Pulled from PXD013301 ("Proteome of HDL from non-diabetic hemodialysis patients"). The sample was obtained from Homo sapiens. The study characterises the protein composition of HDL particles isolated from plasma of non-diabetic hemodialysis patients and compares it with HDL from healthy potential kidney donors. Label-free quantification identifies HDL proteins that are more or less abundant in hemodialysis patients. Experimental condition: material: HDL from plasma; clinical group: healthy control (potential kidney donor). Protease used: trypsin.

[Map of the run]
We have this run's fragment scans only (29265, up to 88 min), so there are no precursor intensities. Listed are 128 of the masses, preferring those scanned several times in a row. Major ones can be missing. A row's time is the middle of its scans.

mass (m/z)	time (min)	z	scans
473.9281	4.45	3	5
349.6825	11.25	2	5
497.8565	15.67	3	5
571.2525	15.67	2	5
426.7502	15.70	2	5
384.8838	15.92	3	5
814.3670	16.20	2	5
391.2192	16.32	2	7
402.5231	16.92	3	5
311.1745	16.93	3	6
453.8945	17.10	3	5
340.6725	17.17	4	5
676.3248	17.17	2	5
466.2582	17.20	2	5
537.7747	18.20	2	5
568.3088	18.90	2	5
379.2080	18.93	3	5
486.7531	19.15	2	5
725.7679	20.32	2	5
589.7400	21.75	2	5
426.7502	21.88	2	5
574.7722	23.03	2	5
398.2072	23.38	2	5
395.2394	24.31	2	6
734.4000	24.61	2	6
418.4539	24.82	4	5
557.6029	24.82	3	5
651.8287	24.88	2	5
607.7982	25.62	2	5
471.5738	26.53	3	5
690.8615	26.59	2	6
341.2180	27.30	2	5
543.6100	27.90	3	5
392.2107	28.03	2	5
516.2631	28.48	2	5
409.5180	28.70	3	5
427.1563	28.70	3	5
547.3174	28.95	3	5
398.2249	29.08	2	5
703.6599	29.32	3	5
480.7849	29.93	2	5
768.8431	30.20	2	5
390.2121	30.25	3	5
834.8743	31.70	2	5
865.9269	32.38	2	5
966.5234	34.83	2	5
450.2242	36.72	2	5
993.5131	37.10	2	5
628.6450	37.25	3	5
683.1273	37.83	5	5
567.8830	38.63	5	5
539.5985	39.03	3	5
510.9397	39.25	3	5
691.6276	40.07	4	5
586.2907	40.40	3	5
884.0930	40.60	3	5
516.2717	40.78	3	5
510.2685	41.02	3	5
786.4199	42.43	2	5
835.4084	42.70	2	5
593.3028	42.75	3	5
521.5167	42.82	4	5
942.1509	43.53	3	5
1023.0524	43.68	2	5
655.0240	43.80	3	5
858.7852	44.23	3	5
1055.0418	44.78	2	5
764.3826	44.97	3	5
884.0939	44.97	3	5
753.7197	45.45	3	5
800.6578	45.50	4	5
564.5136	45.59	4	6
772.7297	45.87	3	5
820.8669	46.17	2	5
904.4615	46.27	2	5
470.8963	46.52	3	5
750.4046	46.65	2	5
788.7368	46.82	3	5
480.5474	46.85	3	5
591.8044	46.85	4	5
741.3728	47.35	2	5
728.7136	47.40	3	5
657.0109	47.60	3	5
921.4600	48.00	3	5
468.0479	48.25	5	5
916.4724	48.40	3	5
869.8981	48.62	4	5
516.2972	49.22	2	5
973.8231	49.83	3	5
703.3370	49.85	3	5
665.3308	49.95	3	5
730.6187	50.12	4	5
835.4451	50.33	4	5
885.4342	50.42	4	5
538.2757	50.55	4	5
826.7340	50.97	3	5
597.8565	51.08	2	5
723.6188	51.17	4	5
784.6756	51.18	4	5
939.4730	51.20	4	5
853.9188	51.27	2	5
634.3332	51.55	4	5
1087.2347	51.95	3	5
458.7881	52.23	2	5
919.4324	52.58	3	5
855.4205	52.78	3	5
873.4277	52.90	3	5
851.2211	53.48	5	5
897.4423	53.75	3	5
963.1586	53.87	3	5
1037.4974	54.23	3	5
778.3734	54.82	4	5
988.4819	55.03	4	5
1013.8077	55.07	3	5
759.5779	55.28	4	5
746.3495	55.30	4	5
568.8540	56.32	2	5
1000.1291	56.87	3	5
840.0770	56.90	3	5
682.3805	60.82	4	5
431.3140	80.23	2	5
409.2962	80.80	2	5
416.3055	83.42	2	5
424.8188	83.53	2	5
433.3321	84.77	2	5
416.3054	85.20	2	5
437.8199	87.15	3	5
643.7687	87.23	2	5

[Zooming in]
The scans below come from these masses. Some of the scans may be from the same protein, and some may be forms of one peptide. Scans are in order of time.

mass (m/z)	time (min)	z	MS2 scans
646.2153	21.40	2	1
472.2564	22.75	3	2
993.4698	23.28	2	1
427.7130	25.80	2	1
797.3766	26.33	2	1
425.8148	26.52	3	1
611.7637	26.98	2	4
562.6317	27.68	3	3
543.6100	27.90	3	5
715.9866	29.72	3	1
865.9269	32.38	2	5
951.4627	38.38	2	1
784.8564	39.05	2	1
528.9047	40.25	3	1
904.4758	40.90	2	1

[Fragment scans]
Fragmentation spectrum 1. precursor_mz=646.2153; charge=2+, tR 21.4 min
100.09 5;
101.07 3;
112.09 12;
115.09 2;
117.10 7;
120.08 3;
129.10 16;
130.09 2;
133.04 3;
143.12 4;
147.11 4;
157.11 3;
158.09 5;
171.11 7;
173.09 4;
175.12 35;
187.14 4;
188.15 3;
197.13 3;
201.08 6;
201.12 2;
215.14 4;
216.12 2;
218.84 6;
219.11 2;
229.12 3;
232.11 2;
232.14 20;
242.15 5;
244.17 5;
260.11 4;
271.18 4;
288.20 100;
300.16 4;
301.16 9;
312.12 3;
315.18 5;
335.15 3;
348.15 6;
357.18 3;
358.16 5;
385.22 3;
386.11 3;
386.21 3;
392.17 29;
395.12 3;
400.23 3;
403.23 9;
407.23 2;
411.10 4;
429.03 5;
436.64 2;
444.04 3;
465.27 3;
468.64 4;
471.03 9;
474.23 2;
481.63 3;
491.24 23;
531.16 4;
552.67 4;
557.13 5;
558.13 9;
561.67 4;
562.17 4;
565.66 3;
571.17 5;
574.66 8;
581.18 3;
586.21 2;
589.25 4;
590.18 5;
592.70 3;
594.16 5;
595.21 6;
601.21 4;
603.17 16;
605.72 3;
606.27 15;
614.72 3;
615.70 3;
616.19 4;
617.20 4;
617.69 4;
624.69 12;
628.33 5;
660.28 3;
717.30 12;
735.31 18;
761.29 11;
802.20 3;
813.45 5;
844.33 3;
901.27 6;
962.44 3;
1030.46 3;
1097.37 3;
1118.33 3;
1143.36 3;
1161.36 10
Ion assignments: 175.12 (y_1), 232.14 (y_2), 392.17 (y_3), 491.24 (y_4), 606.27 (y_5), 735.31 (y_6), 171.11 (b_2), 242.15 (b_3), 157.11 (y_1-H2O), 158.09 (y_1-NH3), 589.25 (y_5-NH3), 717.30 (y_6-H2O), 143.12 (a_2), 444.04 (internal-GAD[Cation:Fe]M[Oxidation]), 112.09 (imm R-NH3), 133.04 (imm C(cam))
Putative peptide: LGADM[Oxidation]EDVC[Carbamidomethyl]GR and an iron(III) ion in place of three protons (+52.911 Da), position not fixed by the fragments
Match confidence: fairly high
Not ruled out: -

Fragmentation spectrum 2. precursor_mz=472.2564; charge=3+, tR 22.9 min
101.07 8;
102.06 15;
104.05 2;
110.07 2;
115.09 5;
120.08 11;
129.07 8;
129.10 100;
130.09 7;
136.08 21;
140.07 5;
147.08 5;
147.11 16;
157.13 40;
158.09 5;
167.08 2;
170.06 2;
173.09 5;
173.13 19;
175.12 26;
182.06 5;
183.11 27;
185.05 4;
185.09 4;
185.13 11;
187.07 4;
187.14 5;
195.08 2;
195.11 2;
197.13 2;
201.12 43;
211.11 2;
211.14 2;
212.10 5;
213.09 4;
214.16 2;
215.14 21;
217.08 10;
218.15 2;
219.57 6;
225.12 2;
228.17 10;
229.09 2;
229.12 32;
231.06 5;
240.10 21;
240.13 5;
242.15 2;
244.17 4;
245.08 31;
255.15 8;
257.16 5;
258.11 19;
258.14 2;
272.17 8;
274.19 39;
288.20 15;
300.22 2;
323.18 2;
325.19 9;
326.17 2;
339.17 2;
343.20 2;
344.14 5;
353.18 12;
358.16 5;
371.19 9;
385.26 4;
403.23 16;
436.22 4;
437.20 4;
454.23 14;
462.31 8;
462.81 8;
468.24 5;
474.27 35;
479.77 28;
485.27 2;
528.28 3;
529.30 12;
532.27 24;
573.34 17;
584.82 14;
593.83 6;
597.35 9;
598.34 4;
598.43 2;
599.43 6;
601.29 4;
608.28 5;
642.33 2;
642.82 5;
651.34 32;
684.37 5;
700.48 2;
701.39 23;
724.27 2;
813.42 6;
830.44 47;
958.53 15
Ion assignments: 175.12 (y_1), 274.19 (y_2), 403.23 (y_3), 474.27 (y_4), 573.34 (y_5), 701.39 (y_6), 830.44 (y_7), 958.53 (y_8), 479.77 (y_8²⁺), 529.30 (y_9²⁺), 593.83 (y_10²⁺), 651.34 (y_11²⁺), 229.12 (b_2), 358.16 (b_3), 158.09 (y_1-NH3), 257.16 (y_2-NH3), 684.37 (y_6-NH3), 584.82 (y_10-H2O²⁺), 642.33 (y_11-H2O²⁺), 642.82 (y_11-NH3²⁺), 211.11 (b_2-H2O), 201.12 (a_2), 344.14 (internal-DEV), 485.27 (internal-VKEQ), 101.07 (imm Q), 102.06 (imm E)
Putative peptide: LDEVKEQVAEVR
Match confidence: high
Not ruled out: -

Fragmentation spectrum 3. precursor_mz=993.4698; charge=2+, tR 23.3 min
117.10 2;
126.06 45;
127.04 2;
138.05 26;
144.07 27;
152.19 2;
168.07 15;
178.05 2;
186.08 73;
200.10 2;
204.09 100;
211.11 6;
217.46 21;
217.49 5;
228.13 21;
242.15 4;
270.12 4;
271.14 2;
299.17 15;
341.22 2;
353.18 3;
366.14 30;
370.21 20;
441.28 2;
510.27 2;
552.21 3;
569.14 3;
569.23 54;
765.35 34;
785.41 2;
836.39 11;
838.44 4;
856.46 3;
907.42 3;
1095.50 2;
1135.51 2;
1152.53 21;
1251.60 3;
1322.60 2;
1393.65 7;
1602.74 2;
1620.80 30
Ion assignments: 270.12 (y_2), 569.23 (y_5), 765.35 (y_7), 836.39 (y_8), 907.42 (y_9), 1095.50 (y_11), 1152.53 (y_12), 1251.60 (y_13), 1393.65 (y_15), 228.13 (b_2), 299.17 (b_3), 370.21 (b_4), 785.41 (b_9), 856.46 (b_10), 552.21 (y_5-NH3), 1135.51 (y_12-NH3), 211.11 (b_2-NH3), 353.18 (b_4-NH3), 838.44 (b_10-H2O), 138.05 (HexNAc fragment oxonium), 144.07 (HexNAc fragment oxonium), 168.07 (HexNAc-2H2O oxonium), 186.08 (HexNAc-H2O oxonium), 204.09 (HexNAc oxonium), 366.14 (HexHexNAc oxonium), 1620.80 (Y0), 200.10 (internal-QA), 242.15 (internal-AAV), 271.14 (internal-QAA)
Putative peptide: VQAAVGTSAAPVPSDNH and O-linked sugar of composition HexNAc1Hex1 (+365.132 Da), position not fixed by the fragments
Match confidence: fairly high
Not ruled out: -

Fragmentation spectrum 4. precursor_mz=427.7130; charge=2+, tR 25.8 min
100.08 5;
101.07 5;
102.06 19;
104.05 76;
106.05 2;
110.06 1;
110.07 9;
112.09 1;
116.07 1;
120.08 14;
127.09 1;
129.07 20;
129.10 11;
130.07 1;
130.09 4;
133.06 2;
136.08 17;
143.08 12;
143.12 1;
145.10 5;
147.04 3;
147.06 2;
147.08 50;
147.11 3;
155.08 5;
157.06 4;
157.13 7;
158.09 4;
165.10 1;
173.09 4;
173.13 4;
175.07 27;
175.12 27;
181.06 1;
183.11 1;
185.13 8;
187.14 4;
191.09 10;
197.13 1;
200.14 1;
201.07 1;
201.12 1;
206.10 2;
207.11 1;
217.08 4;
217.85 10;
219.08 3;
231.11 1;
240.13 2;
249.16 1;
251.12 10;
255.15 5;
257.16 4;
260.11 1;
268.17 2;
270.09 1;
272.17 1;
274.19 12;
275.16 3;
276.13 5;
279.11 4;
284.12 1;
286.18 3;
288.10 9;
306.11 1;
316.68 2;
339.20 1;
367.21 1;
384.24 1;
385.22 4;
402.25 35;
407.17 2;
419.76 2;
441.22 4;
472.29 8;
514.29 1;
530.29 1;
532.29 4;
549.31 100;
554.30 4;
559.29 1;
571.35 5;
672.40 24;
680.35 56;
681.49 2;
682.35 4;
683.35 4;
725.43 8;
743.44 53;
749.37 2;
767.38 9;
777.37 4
Ion assignments: 175.12 (y_1), 274.19 (y_2), 402.25 (y_3), 549.31 (y_4), 275.16 (y_4²⁺), 680.35 (y_5), 767.38 (y_6), 175.07 (b_2), 306.11 (b_3), 158.09 (y_1-NH3), 257.16 (y_2-NH3), 384.24 (y_3-H2O), 385.22 (y_3-NH3), 532.29 (y_4-NH3), 749.37 (y_6-H2O), 157.06 (b_2-H2O), 288.10 (b_3-H2O), 147.08 (a_2), 191.09 (internal-SM-CO), 201.07 (internal-SM-H2O), 219.08 (internal-SM), 251.12 (internal-MF-CO), 276.13 (internal-FQ), 279.11 (internal-MF), 407.17 (internal-MFQ), 101.07 (imm Q), 104.05 (imm M), 112.09 (imm R-NH3), 120.08 (imm F)
Putative peptide: SSMFQVR
Match confidence: high
Not ruled out: -

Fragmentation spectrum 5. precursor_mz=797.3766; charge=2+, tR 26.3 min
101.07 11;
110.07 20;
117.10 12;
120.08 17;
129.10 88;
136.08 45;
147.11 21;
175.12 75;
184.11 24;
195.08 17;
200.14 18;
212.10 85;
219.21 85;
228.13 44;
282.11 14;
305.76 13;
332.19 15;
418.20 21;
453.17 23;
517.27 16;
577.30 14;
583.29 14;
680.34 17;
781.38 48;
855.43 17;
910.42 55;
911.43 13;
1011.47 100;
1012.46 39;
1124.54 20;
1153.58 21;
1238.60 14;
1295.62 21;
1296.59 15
Ion assignments: 175.12 (y_1), 418.20 (y_3), 517.27 (y_4), 680.34 (y_5), 781.38 (y_6), 910.42 (y_7), 1011.47 (y_8), 1124.54 (y_9), 1238.60 (y_10), 1295.62 (y_11), 212.10 (b_2), 583.29 (b_6), 195.08 (b_2-NH3), 282.11 (b_3-NH3), 453.17 (b_5-NH3), 184.11 (a_2), 200.14 (internal-NL-CO), 228.13 (internal-NL), 101.07 (imm Q), 136.08 (imm Y)
Putative peptide: NPSGNLTETYVQDR
Match confidence: high
Not ruled out: -

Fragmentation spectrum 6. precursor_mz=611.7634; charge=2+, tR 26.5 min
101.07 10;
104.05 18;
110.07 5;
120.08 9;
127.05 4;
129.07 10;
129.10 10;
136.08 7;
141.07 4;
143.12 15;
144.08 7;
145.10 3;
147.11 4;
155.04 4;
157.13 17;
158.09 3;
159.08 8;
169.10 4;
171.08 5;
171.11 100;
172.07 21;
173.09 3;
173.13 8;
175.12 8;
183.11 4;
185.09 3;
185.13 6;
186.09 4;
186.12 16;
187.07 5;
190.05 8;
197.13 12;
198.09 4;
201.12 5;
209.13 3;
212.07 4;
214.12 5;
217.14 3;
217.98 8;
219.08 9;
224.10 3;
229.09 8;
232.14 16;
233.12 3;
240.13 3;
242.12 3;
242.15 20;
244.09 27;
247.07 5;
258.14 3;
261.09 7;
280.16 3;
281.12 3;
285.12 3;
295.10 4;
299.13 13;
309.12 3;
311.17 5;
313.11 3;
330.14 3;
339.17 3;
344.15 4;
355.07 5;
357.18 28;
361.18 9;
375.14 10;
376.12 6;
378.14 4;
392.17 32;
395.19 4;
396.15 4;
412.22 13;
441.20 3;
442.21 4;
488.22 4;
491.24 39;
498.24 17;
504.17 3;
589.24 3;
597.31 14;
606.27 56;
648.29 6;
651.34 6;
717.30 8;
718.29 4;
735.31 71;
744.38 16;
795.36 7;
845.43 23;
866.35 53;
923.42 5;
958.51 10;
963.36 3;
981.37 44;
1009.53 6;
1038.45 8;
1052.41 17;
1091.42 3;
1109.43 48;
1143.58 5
Relative to scan 1, the neutral mass is about 68.90 Da lighter. Recurring here: that scan's b_2, b_3, y_1, y_2, y_3, y_4, y_5 and y_6.
Ion assignments: 175.12 (y_1), 232.14 (y_2), 392.17 (y_3), 491.24 (y_4), 606.27 (y_5), 735.31 (y_6), 866.35 (y_7), 981.37 (y_8), 1052.41 (y_9), 1109.43 (y_10), 171.11 (b_2), 242.15 (b_3), 357.18 (b_4), 488.22 (b_5), 158.09 (y_1-NH3), 375.14 (y_3-NH3), 589.24 (y_5-NH3), 717.30 (y_6-H2O), 963.36 (y_8-H2O), 1091.42 (y_10-H2O), 339.17 (b_4-H2O), 143.12 (a_2), 101.07 (internal-GA-CO), 129.07 (internal-GA), 159.08 (internal-AD-CO), 187.07 (internal-AD), 219.08 (internal-DM-CO), 244.09 (internal-GAD), 247.07 (internal-DM), 261.09 (internal-ME), 376.12 (internal-DME), 504.17 (internal-EDVC[Carbamidomethyl]), 104.05 (imm M)
Putative peptide: LGADMEDVC[Carbamidomethyl]GR
Match confidence: high
Not ruled out: -
Apparently also in the isolation window: ALDGAFTEENR (2+, m/z 611.79): 185.13 (b_2), 648.29 (y_5), 795.36 (y_6), 923.42 (y_8), 1038.45 (y_9)

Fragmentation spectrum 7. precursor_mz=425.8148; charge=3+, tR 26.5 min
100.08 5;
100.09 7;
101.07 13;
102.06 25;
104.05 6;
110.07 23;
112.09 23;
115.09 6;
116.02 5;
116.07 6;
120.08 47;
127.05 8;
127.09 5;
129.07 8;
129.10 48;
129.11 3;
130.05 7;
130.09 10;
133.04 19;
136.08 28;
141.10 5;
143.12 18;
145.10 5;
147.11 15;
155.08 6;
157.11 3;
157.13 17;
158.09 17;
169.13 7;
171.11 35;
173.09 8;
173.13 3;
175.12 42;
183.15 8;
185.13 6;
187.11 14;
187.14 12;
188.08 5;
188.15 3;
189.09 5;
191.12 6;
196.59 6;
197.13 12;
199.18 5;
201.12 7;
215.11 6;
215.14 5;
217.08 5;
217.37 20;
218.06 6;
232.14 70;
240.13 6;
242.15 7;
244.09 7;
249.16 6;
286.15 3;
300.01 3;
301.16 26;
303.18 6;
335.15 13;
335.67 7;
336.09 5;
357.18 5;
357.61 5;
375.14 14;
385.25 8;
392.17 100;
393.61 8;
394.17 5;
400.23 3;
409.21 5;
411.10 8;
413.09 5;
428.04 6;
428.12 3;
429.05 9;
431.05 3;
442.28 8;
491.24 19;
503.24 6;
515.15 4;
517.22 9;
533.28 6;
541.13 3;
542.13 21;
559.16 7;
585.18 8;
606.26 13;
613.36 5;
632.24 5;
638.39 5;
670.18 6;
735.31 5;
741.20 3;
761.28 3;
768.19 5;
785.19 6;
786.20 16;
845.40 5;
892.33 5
Relative to scan 1, this peptide measures about 15.99 Da lighter. Shared peaks include scan 1's b_2, b_3, y_1, y_2, y_3, y_4, y_5 and y_6.
Ion assignments: 175.12 (y_1), 232.14 (y_2), 392.17 (y_3), 196.59 (y_3²⁺), 491.24 (y_4), 606.26 (y_5), 735.31 (y_6), 171.11 (b_2), 242.15 (b_3), 541.13 (b_5), 670.18 (b_6), 785.19 (b_7), 157.11 (y_1-H2O), 158.09 (y_1-NH3), 215.11 (y_2-NH3), 375.14 (y_3-NH3), 188.08 (y_3-NH3²⁺), 143.12 (a_2), 428.04 (internal-GAD[Cation:Fe]M), 102.06 (imm E), 104.05 (imm M), 112.09 (imm R-NH3), 129.11 (imm R), 133.04 (imm C(cam))
Putative peptide: LGADMEDVC[Carbamidomethyl]GR with an iron(III) ion in place of three protons (+52.911 Da); the site is not settled
Match confidence: fairly high
Not ruled out: -

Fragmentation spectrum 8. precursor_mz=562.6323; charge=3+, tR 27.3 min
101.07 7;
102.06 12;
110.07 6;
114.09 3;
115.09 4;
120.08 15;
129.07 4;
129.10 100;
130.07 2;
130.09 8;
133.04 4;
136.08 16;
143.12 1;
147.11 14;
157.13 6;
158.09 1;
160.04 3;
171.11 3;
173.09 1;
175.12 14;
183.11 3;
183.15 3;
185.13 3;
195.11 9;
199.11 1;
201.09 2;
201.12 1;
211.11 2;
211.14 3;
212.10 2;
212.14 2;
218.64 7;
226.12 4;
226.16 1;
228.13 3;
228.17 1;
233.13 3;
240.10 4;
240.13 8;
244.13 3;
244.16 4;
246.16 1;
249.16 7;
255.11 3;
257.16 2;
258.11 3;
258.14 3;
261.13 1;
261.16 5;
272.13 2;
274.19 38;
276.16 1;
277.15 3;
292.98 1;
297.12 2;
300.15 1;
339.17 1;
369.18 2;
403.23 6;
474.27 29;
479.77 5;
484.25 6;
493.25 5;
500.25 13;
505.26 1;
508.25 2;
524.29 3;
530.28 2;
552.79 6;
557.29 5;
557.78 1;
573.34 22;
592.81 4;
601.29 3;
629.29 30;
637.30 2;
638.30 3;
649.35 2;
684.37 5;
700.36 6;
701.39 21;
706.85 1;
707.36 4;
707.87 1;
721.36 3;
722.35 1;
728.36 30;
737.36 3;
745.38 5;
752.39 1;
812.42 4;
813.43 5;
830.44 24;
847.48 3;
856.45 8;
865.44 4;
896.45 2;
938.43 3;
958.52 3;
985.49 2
Against scan 2, this peptide measures about 271.13 Da heavier. Shared peaks include that scan's y_1, y_2, y_3, y_4, y_5, y_6, y_7 and y_8²⁺. Moved by the same mass: that scan's b_2 to 500.25 (b_4 here), b_3 to 629.29 (b_5 here).
Ion assignments: 175.12 (y_1), 274.19 (y_2), 403.23 (y_3), 474.27 (y_4), 573.34 (y_5), 701.39 (y_6), 830.44 (y_7), 479.77 (y_8²⁺), 524.29 (y_13³⁺), 272.13 (b_2), 500.25 (b_4), 629.29 (b_5), 728.36 (b_6), 856.45 (b_7), 985.49 (b_8), 493.25 (b_8²⁺), 706.85 (b_12²⁺), 158.09 (y_1-NH3), 257.16 (y_2-NH3), 684.37 (y_6-NH3), 255.11 (b_2-NH3), 484.25 (b_8-H2O²⁺), 601.29 (a_5), 700.36 (a_6), 143.12 (internal-VA-CO), 171.11 (internal-VA), 173.09 (internal-AE-CO), 201.09 (internal-AE), 228.13 (internal-QV), 228.17 (internal-VK), 240.10 (internal-EQ-H2O), 240.13 (internal-KE-H2O), 258.11 (internal-EQ), 258.14 (internal-KE), 300.15 (internal-VAE), 101.07 (imm Q), 102.06 (imm E)
Putative peptide: DRLDEVKEQVAEVR
Match confidence: high
Not ruled out: -

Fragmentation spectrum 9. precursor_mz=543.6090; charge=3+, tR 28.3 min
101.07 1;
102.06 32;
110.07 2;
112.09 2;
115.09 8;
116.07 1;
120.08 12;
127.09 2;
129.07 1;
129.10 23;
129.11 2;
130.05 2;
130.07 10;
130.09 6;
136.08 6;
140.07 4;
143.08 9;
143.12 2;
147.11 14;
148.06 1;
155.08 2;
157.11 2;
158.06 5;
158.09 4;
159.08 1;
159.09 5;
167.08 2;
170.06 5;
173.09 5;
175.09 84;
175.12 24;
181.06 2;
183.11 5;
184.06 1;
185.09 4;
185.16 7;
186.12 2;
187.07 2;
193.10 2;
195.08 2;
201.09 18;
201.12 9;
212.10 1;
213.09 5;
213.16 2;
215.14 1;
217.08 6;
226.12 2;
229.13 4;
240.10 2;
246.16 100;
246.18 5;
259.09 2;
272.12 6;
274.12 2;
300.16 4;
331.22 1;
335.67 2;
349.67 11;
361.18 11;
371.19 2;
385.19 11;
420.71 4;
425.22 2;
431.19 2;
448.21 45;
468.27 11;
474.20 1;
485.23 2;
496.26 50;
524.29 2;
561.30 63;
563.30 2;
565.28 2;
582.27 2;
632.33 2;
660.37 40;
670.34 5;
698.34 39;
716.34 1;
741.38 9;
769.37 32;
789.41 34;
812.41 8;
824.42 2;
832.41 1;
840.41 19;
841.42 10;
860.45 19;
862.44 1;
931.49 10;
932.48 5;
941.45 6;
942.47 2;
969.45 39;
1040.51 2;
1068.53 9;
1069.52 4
Ion assignments: 175.12 (y_1), 361.18 (y_3), 448.21 (y_4), 561.30 (y_5), 425.22 (y_12³⁺), 741.38 (y_14²⁺), 670.34 (b_6), 335.67 (b_6²⁺), 1068.53 (b_10), 157.11 (y_1-H2O), 158.09 (y_1-NH3), 431.19 (y_4-NH3), 942.47 (y_9-NH3), 110.07 (imm H), 112.09 (imm R-NH3), 120.08 (imm F), 129.11 (imm R)
Putative peptide: FHATRGPDVSLSADR
Match confidence: low
Not ruled out: FHATRGPDSVLSADR (low)
The peaks leave doubt about the order of one residue pair.

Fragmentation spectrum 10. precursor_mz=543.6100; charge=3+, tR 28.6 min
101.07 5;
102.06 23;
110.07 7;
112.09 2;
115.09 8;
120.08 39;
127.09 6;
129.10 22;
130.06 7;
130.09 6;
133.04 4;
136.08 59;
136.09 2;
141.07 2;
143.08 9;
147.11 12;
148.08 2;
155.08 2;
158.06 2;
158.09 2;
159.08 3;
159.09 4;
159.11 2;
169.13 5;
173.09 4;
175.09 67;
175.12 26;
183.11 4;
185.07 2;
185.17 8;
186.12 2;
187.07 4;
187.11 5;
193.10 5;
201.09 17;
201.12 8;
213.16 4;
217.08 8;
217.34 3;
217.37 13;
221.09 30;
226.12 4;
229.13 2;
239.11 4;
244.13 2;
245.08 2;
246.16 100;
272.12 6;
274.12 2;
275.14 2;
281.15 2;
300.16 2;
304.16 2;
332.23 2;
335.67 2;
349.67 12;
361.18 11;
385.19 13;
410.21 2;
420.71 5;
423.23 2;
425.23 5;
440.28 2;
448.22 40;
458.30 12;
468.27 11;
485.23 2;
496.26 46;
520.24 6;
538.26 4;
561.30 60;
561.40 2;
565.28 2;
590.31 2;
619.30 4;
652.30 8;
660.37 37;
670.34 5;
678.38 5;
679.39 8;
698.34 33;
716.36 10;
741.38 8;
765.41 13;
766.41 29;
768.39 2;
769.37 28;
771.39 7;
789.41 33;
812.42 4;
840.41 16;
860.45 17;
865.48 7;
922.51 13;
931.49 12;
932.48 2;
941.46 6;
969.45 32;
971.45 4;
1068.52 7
Ion assignments: 175.12 (y_1), 361.18 (y_3), 448.22 (y_4), 561.30 (y_5), 281.15 (y_5²⁺), 660.37 (y_6), 741.38 (y_14²⁺), 670.34 (b_6), 335.67 (b_6²⁺), 969.45 (b_9), 485.23 (b_9²⁺), 1068.52 (b_10), 158.09 (y_1-NH3), 941.46 (a_9), 110.07 (imm H), 112.09 (imm R-NH3), 120.08 (imm F)
Putative peptide: FHATRGPDSVLSADR
Match confidence: low
Not ruled out: FHATRGPDVSLSADR (very low)
The peaks leave doubt about the order of one residue pair.

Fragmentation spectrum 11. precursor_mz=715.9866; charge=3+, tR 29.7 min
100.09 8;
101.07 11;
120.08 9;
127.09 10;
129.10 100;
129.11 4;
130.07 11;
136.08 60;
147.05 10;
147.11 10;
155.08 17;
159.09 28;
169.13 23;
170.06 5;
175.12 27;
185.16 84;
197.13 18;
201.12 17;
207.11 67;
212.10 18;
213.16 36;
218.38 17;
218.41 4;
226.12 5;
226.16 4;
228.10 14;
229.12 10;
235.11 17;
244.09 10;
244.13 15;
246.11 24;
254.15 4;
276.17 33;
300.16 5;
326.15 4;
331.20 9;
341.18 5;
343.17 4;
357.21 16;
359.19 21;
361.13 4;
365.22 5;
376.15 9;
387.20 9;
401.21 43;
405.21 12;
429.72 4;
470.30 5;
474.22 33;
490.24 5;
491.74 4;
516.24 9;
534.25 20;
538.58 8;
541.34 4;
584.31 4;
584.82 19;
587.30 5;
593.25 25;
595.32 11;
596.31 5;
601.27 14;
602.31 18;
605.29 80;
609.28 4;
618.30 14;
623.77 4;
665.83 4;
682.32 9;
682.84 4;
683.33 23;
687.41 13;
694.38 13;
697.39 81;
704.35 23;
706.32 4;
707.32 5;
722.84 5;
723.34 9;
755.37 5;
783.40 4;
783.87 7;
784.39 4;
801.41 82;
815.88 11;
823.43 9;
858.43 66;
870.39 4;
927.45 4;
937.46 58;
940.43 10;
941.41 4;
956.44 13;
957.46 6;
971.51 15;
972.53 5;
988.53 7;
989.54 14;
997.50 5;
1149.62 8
Ion assignments: 175.12 (y_1), 276.17 (y_2), 405.21 (y_3), 534.25 (y_4), 605.29 (y_5), 704.35 (y_6), 801.41 (y_7), 401.21 (y_7²⁺), 956.44 (y_16²⁺), 235.11 (b_2), 387.20 (y_3-H2O), 516.24 (y_4-H2O), 783.40 (y_7-H2O), 784.39 (y_7-NH3), 207.11 (a_2), 300.16 (internal-VAE), 101.07 (imm Q), 129.11 (imm R), 136.08 (imm Y)
Putative peptide: AYKSELEEQLTPVAEETR with an iron(III) ion in place of three protons (+52.911 Da) (unlocalised)
Match confidence: low
Not ruled out: -

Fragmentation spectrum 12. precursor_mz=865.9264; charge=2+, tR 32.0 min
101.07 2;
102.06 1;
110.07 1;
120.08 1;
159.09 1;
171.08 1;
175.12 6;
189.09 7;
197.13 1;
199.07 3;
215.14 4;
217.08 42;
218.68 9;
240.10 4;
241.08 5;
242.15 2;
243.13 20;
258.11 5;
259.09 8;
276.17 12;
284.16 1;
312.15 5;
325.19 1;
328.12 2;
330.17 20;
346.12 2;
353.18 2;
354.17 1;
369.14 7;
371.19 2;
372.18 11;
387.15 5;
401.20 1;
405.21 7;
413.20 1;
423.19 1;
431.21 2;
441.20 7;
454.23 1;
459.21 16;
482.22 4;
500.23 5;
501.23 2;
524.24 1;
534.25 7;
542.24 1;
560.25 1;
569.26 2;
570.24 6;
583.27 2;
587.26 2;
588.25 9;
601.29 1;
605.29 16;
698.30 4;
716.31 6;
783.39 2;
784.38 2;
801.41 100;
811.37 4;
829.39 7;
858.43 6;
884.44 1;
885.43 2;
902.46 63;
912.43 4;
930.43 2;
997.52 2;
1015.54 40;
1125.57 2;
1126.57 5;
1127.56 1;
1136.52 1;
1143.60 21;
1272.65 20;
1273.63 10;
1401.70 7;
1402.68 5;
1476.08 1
Ion assignments: 175.12 (y_1), 276.17 (y_2), 405.21 (y_3), 534.25 (y_4), 605.29 (y_5), 801.41 (y_7), 401.20 (y_7²⁺), 902.46 (y_8), 1015.54 (y_9), 1143.60 (y_10), 1272.65 (y_11), 1401.70 (y_12), 217.08 (b_2), 330.17 (b_3), 459.21 (b_4), 588.25 (b_5), 716.31 (b_6), 829.39 (b_7), 930.43 (b_8), 1126.57 (b_10), 783.39 (y_7-H2O), 784.38 (y_7-NH3), 884.44 (y_8-H2O), 885.43 (y_8-NH3), 997.52 (y_9-H2O), 199.07 (b_2-H2O), 312.15 (b_3-H2O), 441.20 (b_4-H2O), 570.24 (b_5-H2O), 698.30 (b_6-H2O), 811.37 (b_7-H2O), 912.43 (b_8-H2O), 189.09 (a_2), 431.21 (a_4), 560.25 (a_5), 197.13 (internal-PV), 215.14 (internal-LT), 240.10 (internal-EQ-H2O), 241.08 (internal-EE-H2O), 242.15 (internal-QL), 243.13 (internal-EL), 258.11 (internal-EQ), 259.09 (internal-EE), 353.18 (internal-EQL-H2O), 369.14 (internal-EEQ-H2O), 371.19 (internal-EQL), 372.18 (internal-ELE), 387.15 (internal-EEQ), 500.23 (internal-LEEQ), 101.07 (imm Q), 102.06 (imm E)
Putative peptide: SELEEQLTPVAEETR
Match confidence: high
Not ruled out: -

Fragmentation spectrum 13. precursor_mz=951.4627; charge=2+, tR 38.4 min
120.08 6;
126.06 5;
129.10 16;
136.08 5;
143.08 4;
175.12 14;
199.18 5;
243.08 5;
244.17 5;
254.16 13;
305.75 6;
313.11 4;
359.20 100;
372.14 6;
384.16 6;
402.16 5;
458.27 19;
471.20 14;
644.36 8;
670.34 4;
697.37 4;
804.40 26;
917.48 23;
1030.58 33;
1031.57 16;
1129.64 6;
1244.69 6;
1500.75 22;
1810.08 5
Ion assignments: 175.12 (y_1), 359.20 (y_3), 458.27 (y_4), 644.36 (y_6), 804.40 (y_7), 917.48 (y_8), 1030.58 (y_9), 1129.64 (y_10), 1500.75 (y_13), 143.08 (b_2), 402.16 (b_5), 384.16 (b_5-H2O), 372.14 (internal-PC[Carbamidomethyl]N), 471.20 (internal-PC[Carbamidomethyl]NV), 697.37 (internal-PC[Carbamidomethyl]NVLL)
Putative peptide: AADGSPC[Carbamidomethyl]NVLLC[Carbamidomethyl]SVVPSR
Match confidence: high
Not ruled out: -

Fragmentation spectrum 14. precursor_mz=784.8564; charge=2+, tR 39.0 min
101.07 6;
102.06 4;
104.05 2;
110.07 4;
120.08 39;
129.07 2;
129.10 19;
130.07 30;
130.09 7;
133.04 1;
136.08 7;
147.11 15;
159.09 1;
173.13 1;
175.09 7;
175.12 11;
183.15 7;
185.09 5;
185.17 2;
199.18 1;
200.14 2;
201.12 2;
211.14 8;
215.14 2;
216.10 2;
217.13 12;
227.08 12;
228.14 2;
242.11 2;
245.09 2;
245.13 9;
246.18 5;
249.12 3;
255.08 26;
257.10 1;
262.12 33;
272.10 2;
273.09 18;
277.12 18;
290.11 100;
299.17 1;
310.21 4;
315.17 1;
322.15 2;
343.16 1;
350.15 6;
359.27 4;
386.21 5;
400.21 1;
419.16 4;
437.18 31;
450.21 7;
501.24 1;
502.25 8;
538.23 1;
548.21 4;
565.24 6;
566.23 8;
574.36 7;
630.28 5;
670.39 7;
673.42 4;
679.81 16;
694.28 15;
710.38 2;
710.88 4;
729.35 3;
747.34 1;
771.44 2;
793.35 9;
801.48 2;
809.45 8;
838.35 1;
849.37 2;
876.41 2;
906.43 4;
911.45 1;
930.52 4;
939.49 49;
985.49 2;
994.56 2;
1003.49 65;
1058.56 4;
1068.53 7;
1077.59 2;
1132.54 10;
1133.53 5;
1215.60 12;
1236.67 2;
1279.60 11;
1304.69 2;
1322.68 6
Ion assignments: 175.12 (y_1), 450.21 (y_3), 565.24 (y_4), 694.28 (y_5), 793.35 (y_6), 906.43 (y_7), 1003.49 (y_8), 502.25 (y_8²⁺), 1132.54 (y_9), 1279.60 (y_10), 290.11 (b_2), 437.18 (b_3), 566.23 (b_4), 386.21 (y_3-CH4SO), 501.24 (y_4-CH4SO), 630.28 (y_5-CH4SO), 729.35 (y_6-CH4SO), 939.49 (y_8-CH4SO), 985.49 (y_8-H2O), 1068.53 (y_9-CH4SO), 1215.60 (y_10-CH4SO), 272.10 (b_2-H2O), 419.16 (b_3-H2O), 548.21 (b_4-H2O), 262.12 (a_2), 538.23 (a_4), 183.15 (internal-PL-CO), 211.14 (internal-PL), 249.12 (internal-FE-CO), 277.12 (internal-FE), 310.21 (internal-PLV), 322.15 (internal-W[Oxidation]F-CO), 350.15 (internal-W[Oxidation]F), 101.07 (imm Q), 102.06 (imm E), 104.05 (imm M), 120.08 (imm F), 159.09 (imm W)
Putative peptide: SW[Oxidation]FEPLVEDM[Oxidation]QR
Match confidence: medium
Not ruled out: -

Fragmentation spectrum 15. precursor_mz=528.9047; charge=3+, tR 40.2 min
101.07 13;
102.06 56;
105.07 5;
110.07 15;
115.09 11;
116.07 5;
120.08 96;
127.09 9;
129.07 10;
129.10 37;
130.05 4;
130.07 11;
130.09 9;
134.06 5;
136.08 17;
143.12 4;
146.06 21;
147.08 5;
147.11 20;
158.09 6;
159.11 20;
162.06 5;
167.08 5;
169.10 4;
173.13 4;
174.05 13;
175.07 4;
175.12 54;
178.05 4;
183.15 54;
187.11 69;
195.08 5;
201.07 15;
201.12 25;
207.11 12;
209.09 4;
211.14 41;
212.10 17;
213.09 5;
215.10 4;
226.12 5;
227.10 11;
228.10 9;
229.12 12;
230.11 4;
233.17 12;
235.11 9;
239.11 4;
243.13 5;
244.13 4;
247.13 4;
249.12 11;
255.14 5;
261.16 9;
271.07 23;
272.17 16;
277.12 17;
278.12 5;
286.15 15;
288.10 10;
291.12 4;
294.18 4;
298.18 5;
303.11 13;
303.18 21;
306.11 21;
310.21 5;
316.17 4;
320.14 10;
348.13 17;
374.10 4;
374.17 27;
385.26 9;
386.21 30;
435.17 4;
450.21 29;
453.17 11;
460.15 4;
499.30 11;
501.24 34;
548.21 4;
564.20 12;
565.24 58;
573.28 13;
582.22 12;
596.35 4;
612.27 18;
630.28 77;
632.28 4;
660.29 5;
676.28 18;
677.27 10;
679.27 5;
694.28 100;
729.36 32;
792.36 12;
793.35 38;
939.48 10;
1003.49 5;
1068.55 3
Ion assignments: 175.12 (y_1), 303.18 (y_2), 450.21 (y_3), 565.24 (y_4), 694.28 (y_5), 793.35 (y_6), 1003.49 (y_8), 306.11 (b_2), 453.17 (b_3), 582.22 (b_4), 679.27 (b_5), 792.36 (b_6), 158.09 (y_1-NH3), 286.15 (y_2-NH3), 386.21 (y_3-CH4SO), 501.24 (y_4-CH4SO), 548.21 (y_4-NH3), 630.28 (y_5-CH4SO), 676.28 (y_5-H2O), 729.36 (y_6-CH4SO), 288.10 (b_2-H2O), 435.17 (b_3-H2O), 564.20 (b_4-H2O), 278.12 (a_2), 310.21 (internal-PLV), 374.17 (internal-FEP), 101.07 (imm Q), 102.06 (imm E), 120.08 (imm F)
Putative peptide: SW[Dioxidation]FEPLVEDM[Oxidation]QR
Match confidence: fairly high
Not ruled out: -

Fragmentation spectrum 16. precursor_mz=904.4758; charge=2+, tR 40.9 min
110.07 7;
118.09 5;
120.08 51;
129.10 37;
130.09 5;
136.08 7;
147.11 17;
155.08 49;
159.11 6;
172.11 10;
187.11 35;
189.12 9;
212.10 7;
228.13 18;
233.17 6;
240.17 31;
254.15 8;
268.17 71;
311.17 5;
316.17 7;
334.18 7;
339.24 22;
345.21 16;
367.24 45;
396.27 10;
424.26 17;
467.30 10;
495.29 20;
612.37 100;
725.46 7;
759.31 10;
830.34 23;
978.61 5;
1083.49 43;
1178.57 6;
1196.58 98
Ion assignments: 118.09 (y_1), 189.12 (y_2), 345.21 (y_4), 612.37 (y_7), 725.46 (y_8), 978.61 (y_11), 759.31 (b_7), 830.34 (b_8), 1083.49 (b_11), 1196.58 (b_12), 228.13 (y_3-H2O), 1178.57 (b_12-H2O), 254.15 (internal-PGV), 268.17 (internal-IPG), 367.24 (internal-PGVI), 424.26 (internal-PGIVG), 495.29 (internal-PGIVGA)
Putative peptide: KEGEEADAPGVIPGIVGAV
Match confidence: fairly high
Not ruled out: -

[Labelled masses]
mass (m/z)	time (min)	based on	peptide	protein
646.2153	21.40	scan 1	LGADM[Oxidation]EDVC[Carbamidomethyl]GR and an iron(III) ion in place of three protons (+52.911 Da), position not fixed by the fragments	APOE
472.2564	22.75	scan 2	LDEVKEQVAEVR	APOE
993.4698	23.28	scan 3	VQAAVGTSAAPVPSDNH and O-linked sugar of composition HexNAc1Hex1 (+365.132 Da), position not fixed by the fragments	APOE
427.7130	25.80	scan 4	SSMFQVR	CD36
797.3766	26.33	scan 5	NPSGNLTETYVQDR	FLNA
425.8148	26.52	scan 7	LGADMEDVC[Carbamidomethyl]GR with an iron(III) ion in place of three protons (+52.911 Da) (unlocalised)	APOE
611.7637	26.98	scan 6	LGADMEDVC[Carbamidomethyl]GR	APOE
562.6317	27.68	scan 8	DRLDEVKEQVAEVR	APOE
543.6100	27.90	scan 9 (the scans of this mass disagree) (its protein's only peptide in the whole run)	FHATRGPDVSLSADR (uncertain)	NEURL1B, if the peptide is right (rests on one peptide)
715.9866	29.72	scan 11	AYKSELEEQLTPVAEETR and an iron(III) ion in place of three protons (+52.911 Da), position not fixed by the fragments (only a guess)	APOE, if the peptide is right
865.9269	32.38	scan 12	SELEEQLTPVAEETR	APOE
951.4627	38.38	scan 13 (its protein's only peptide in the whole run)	AADGSPC[Carbamidomethyl]NVLLC[Carbamidomethyl]SVVPSR	LY6G6F (rests on one peptide)
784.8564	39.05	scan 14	SW[Oxidation]FEPLVEDM[Oxidation]QR (uncertain)	APOE, if the peptide is right
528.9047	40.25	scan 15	SW[Dioxidation]FEPLVEDM[Oxidation]QR	APOE
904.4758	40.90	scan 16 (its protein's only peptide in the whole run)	KEGEEADAPGVIPGIVGAV	CD99 (rests on one peptide)

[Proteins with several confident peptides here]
- Scans 1, 2, 3, 6, 7, 8, 12 and 15: 6 peptides of Apolipoprotein E (APOE, P02649). These scans cover residues 94-108, 122-132, 245-258, 281-292 and 301-317 of its 317 residues. Scans 11 and 14 may belong here too.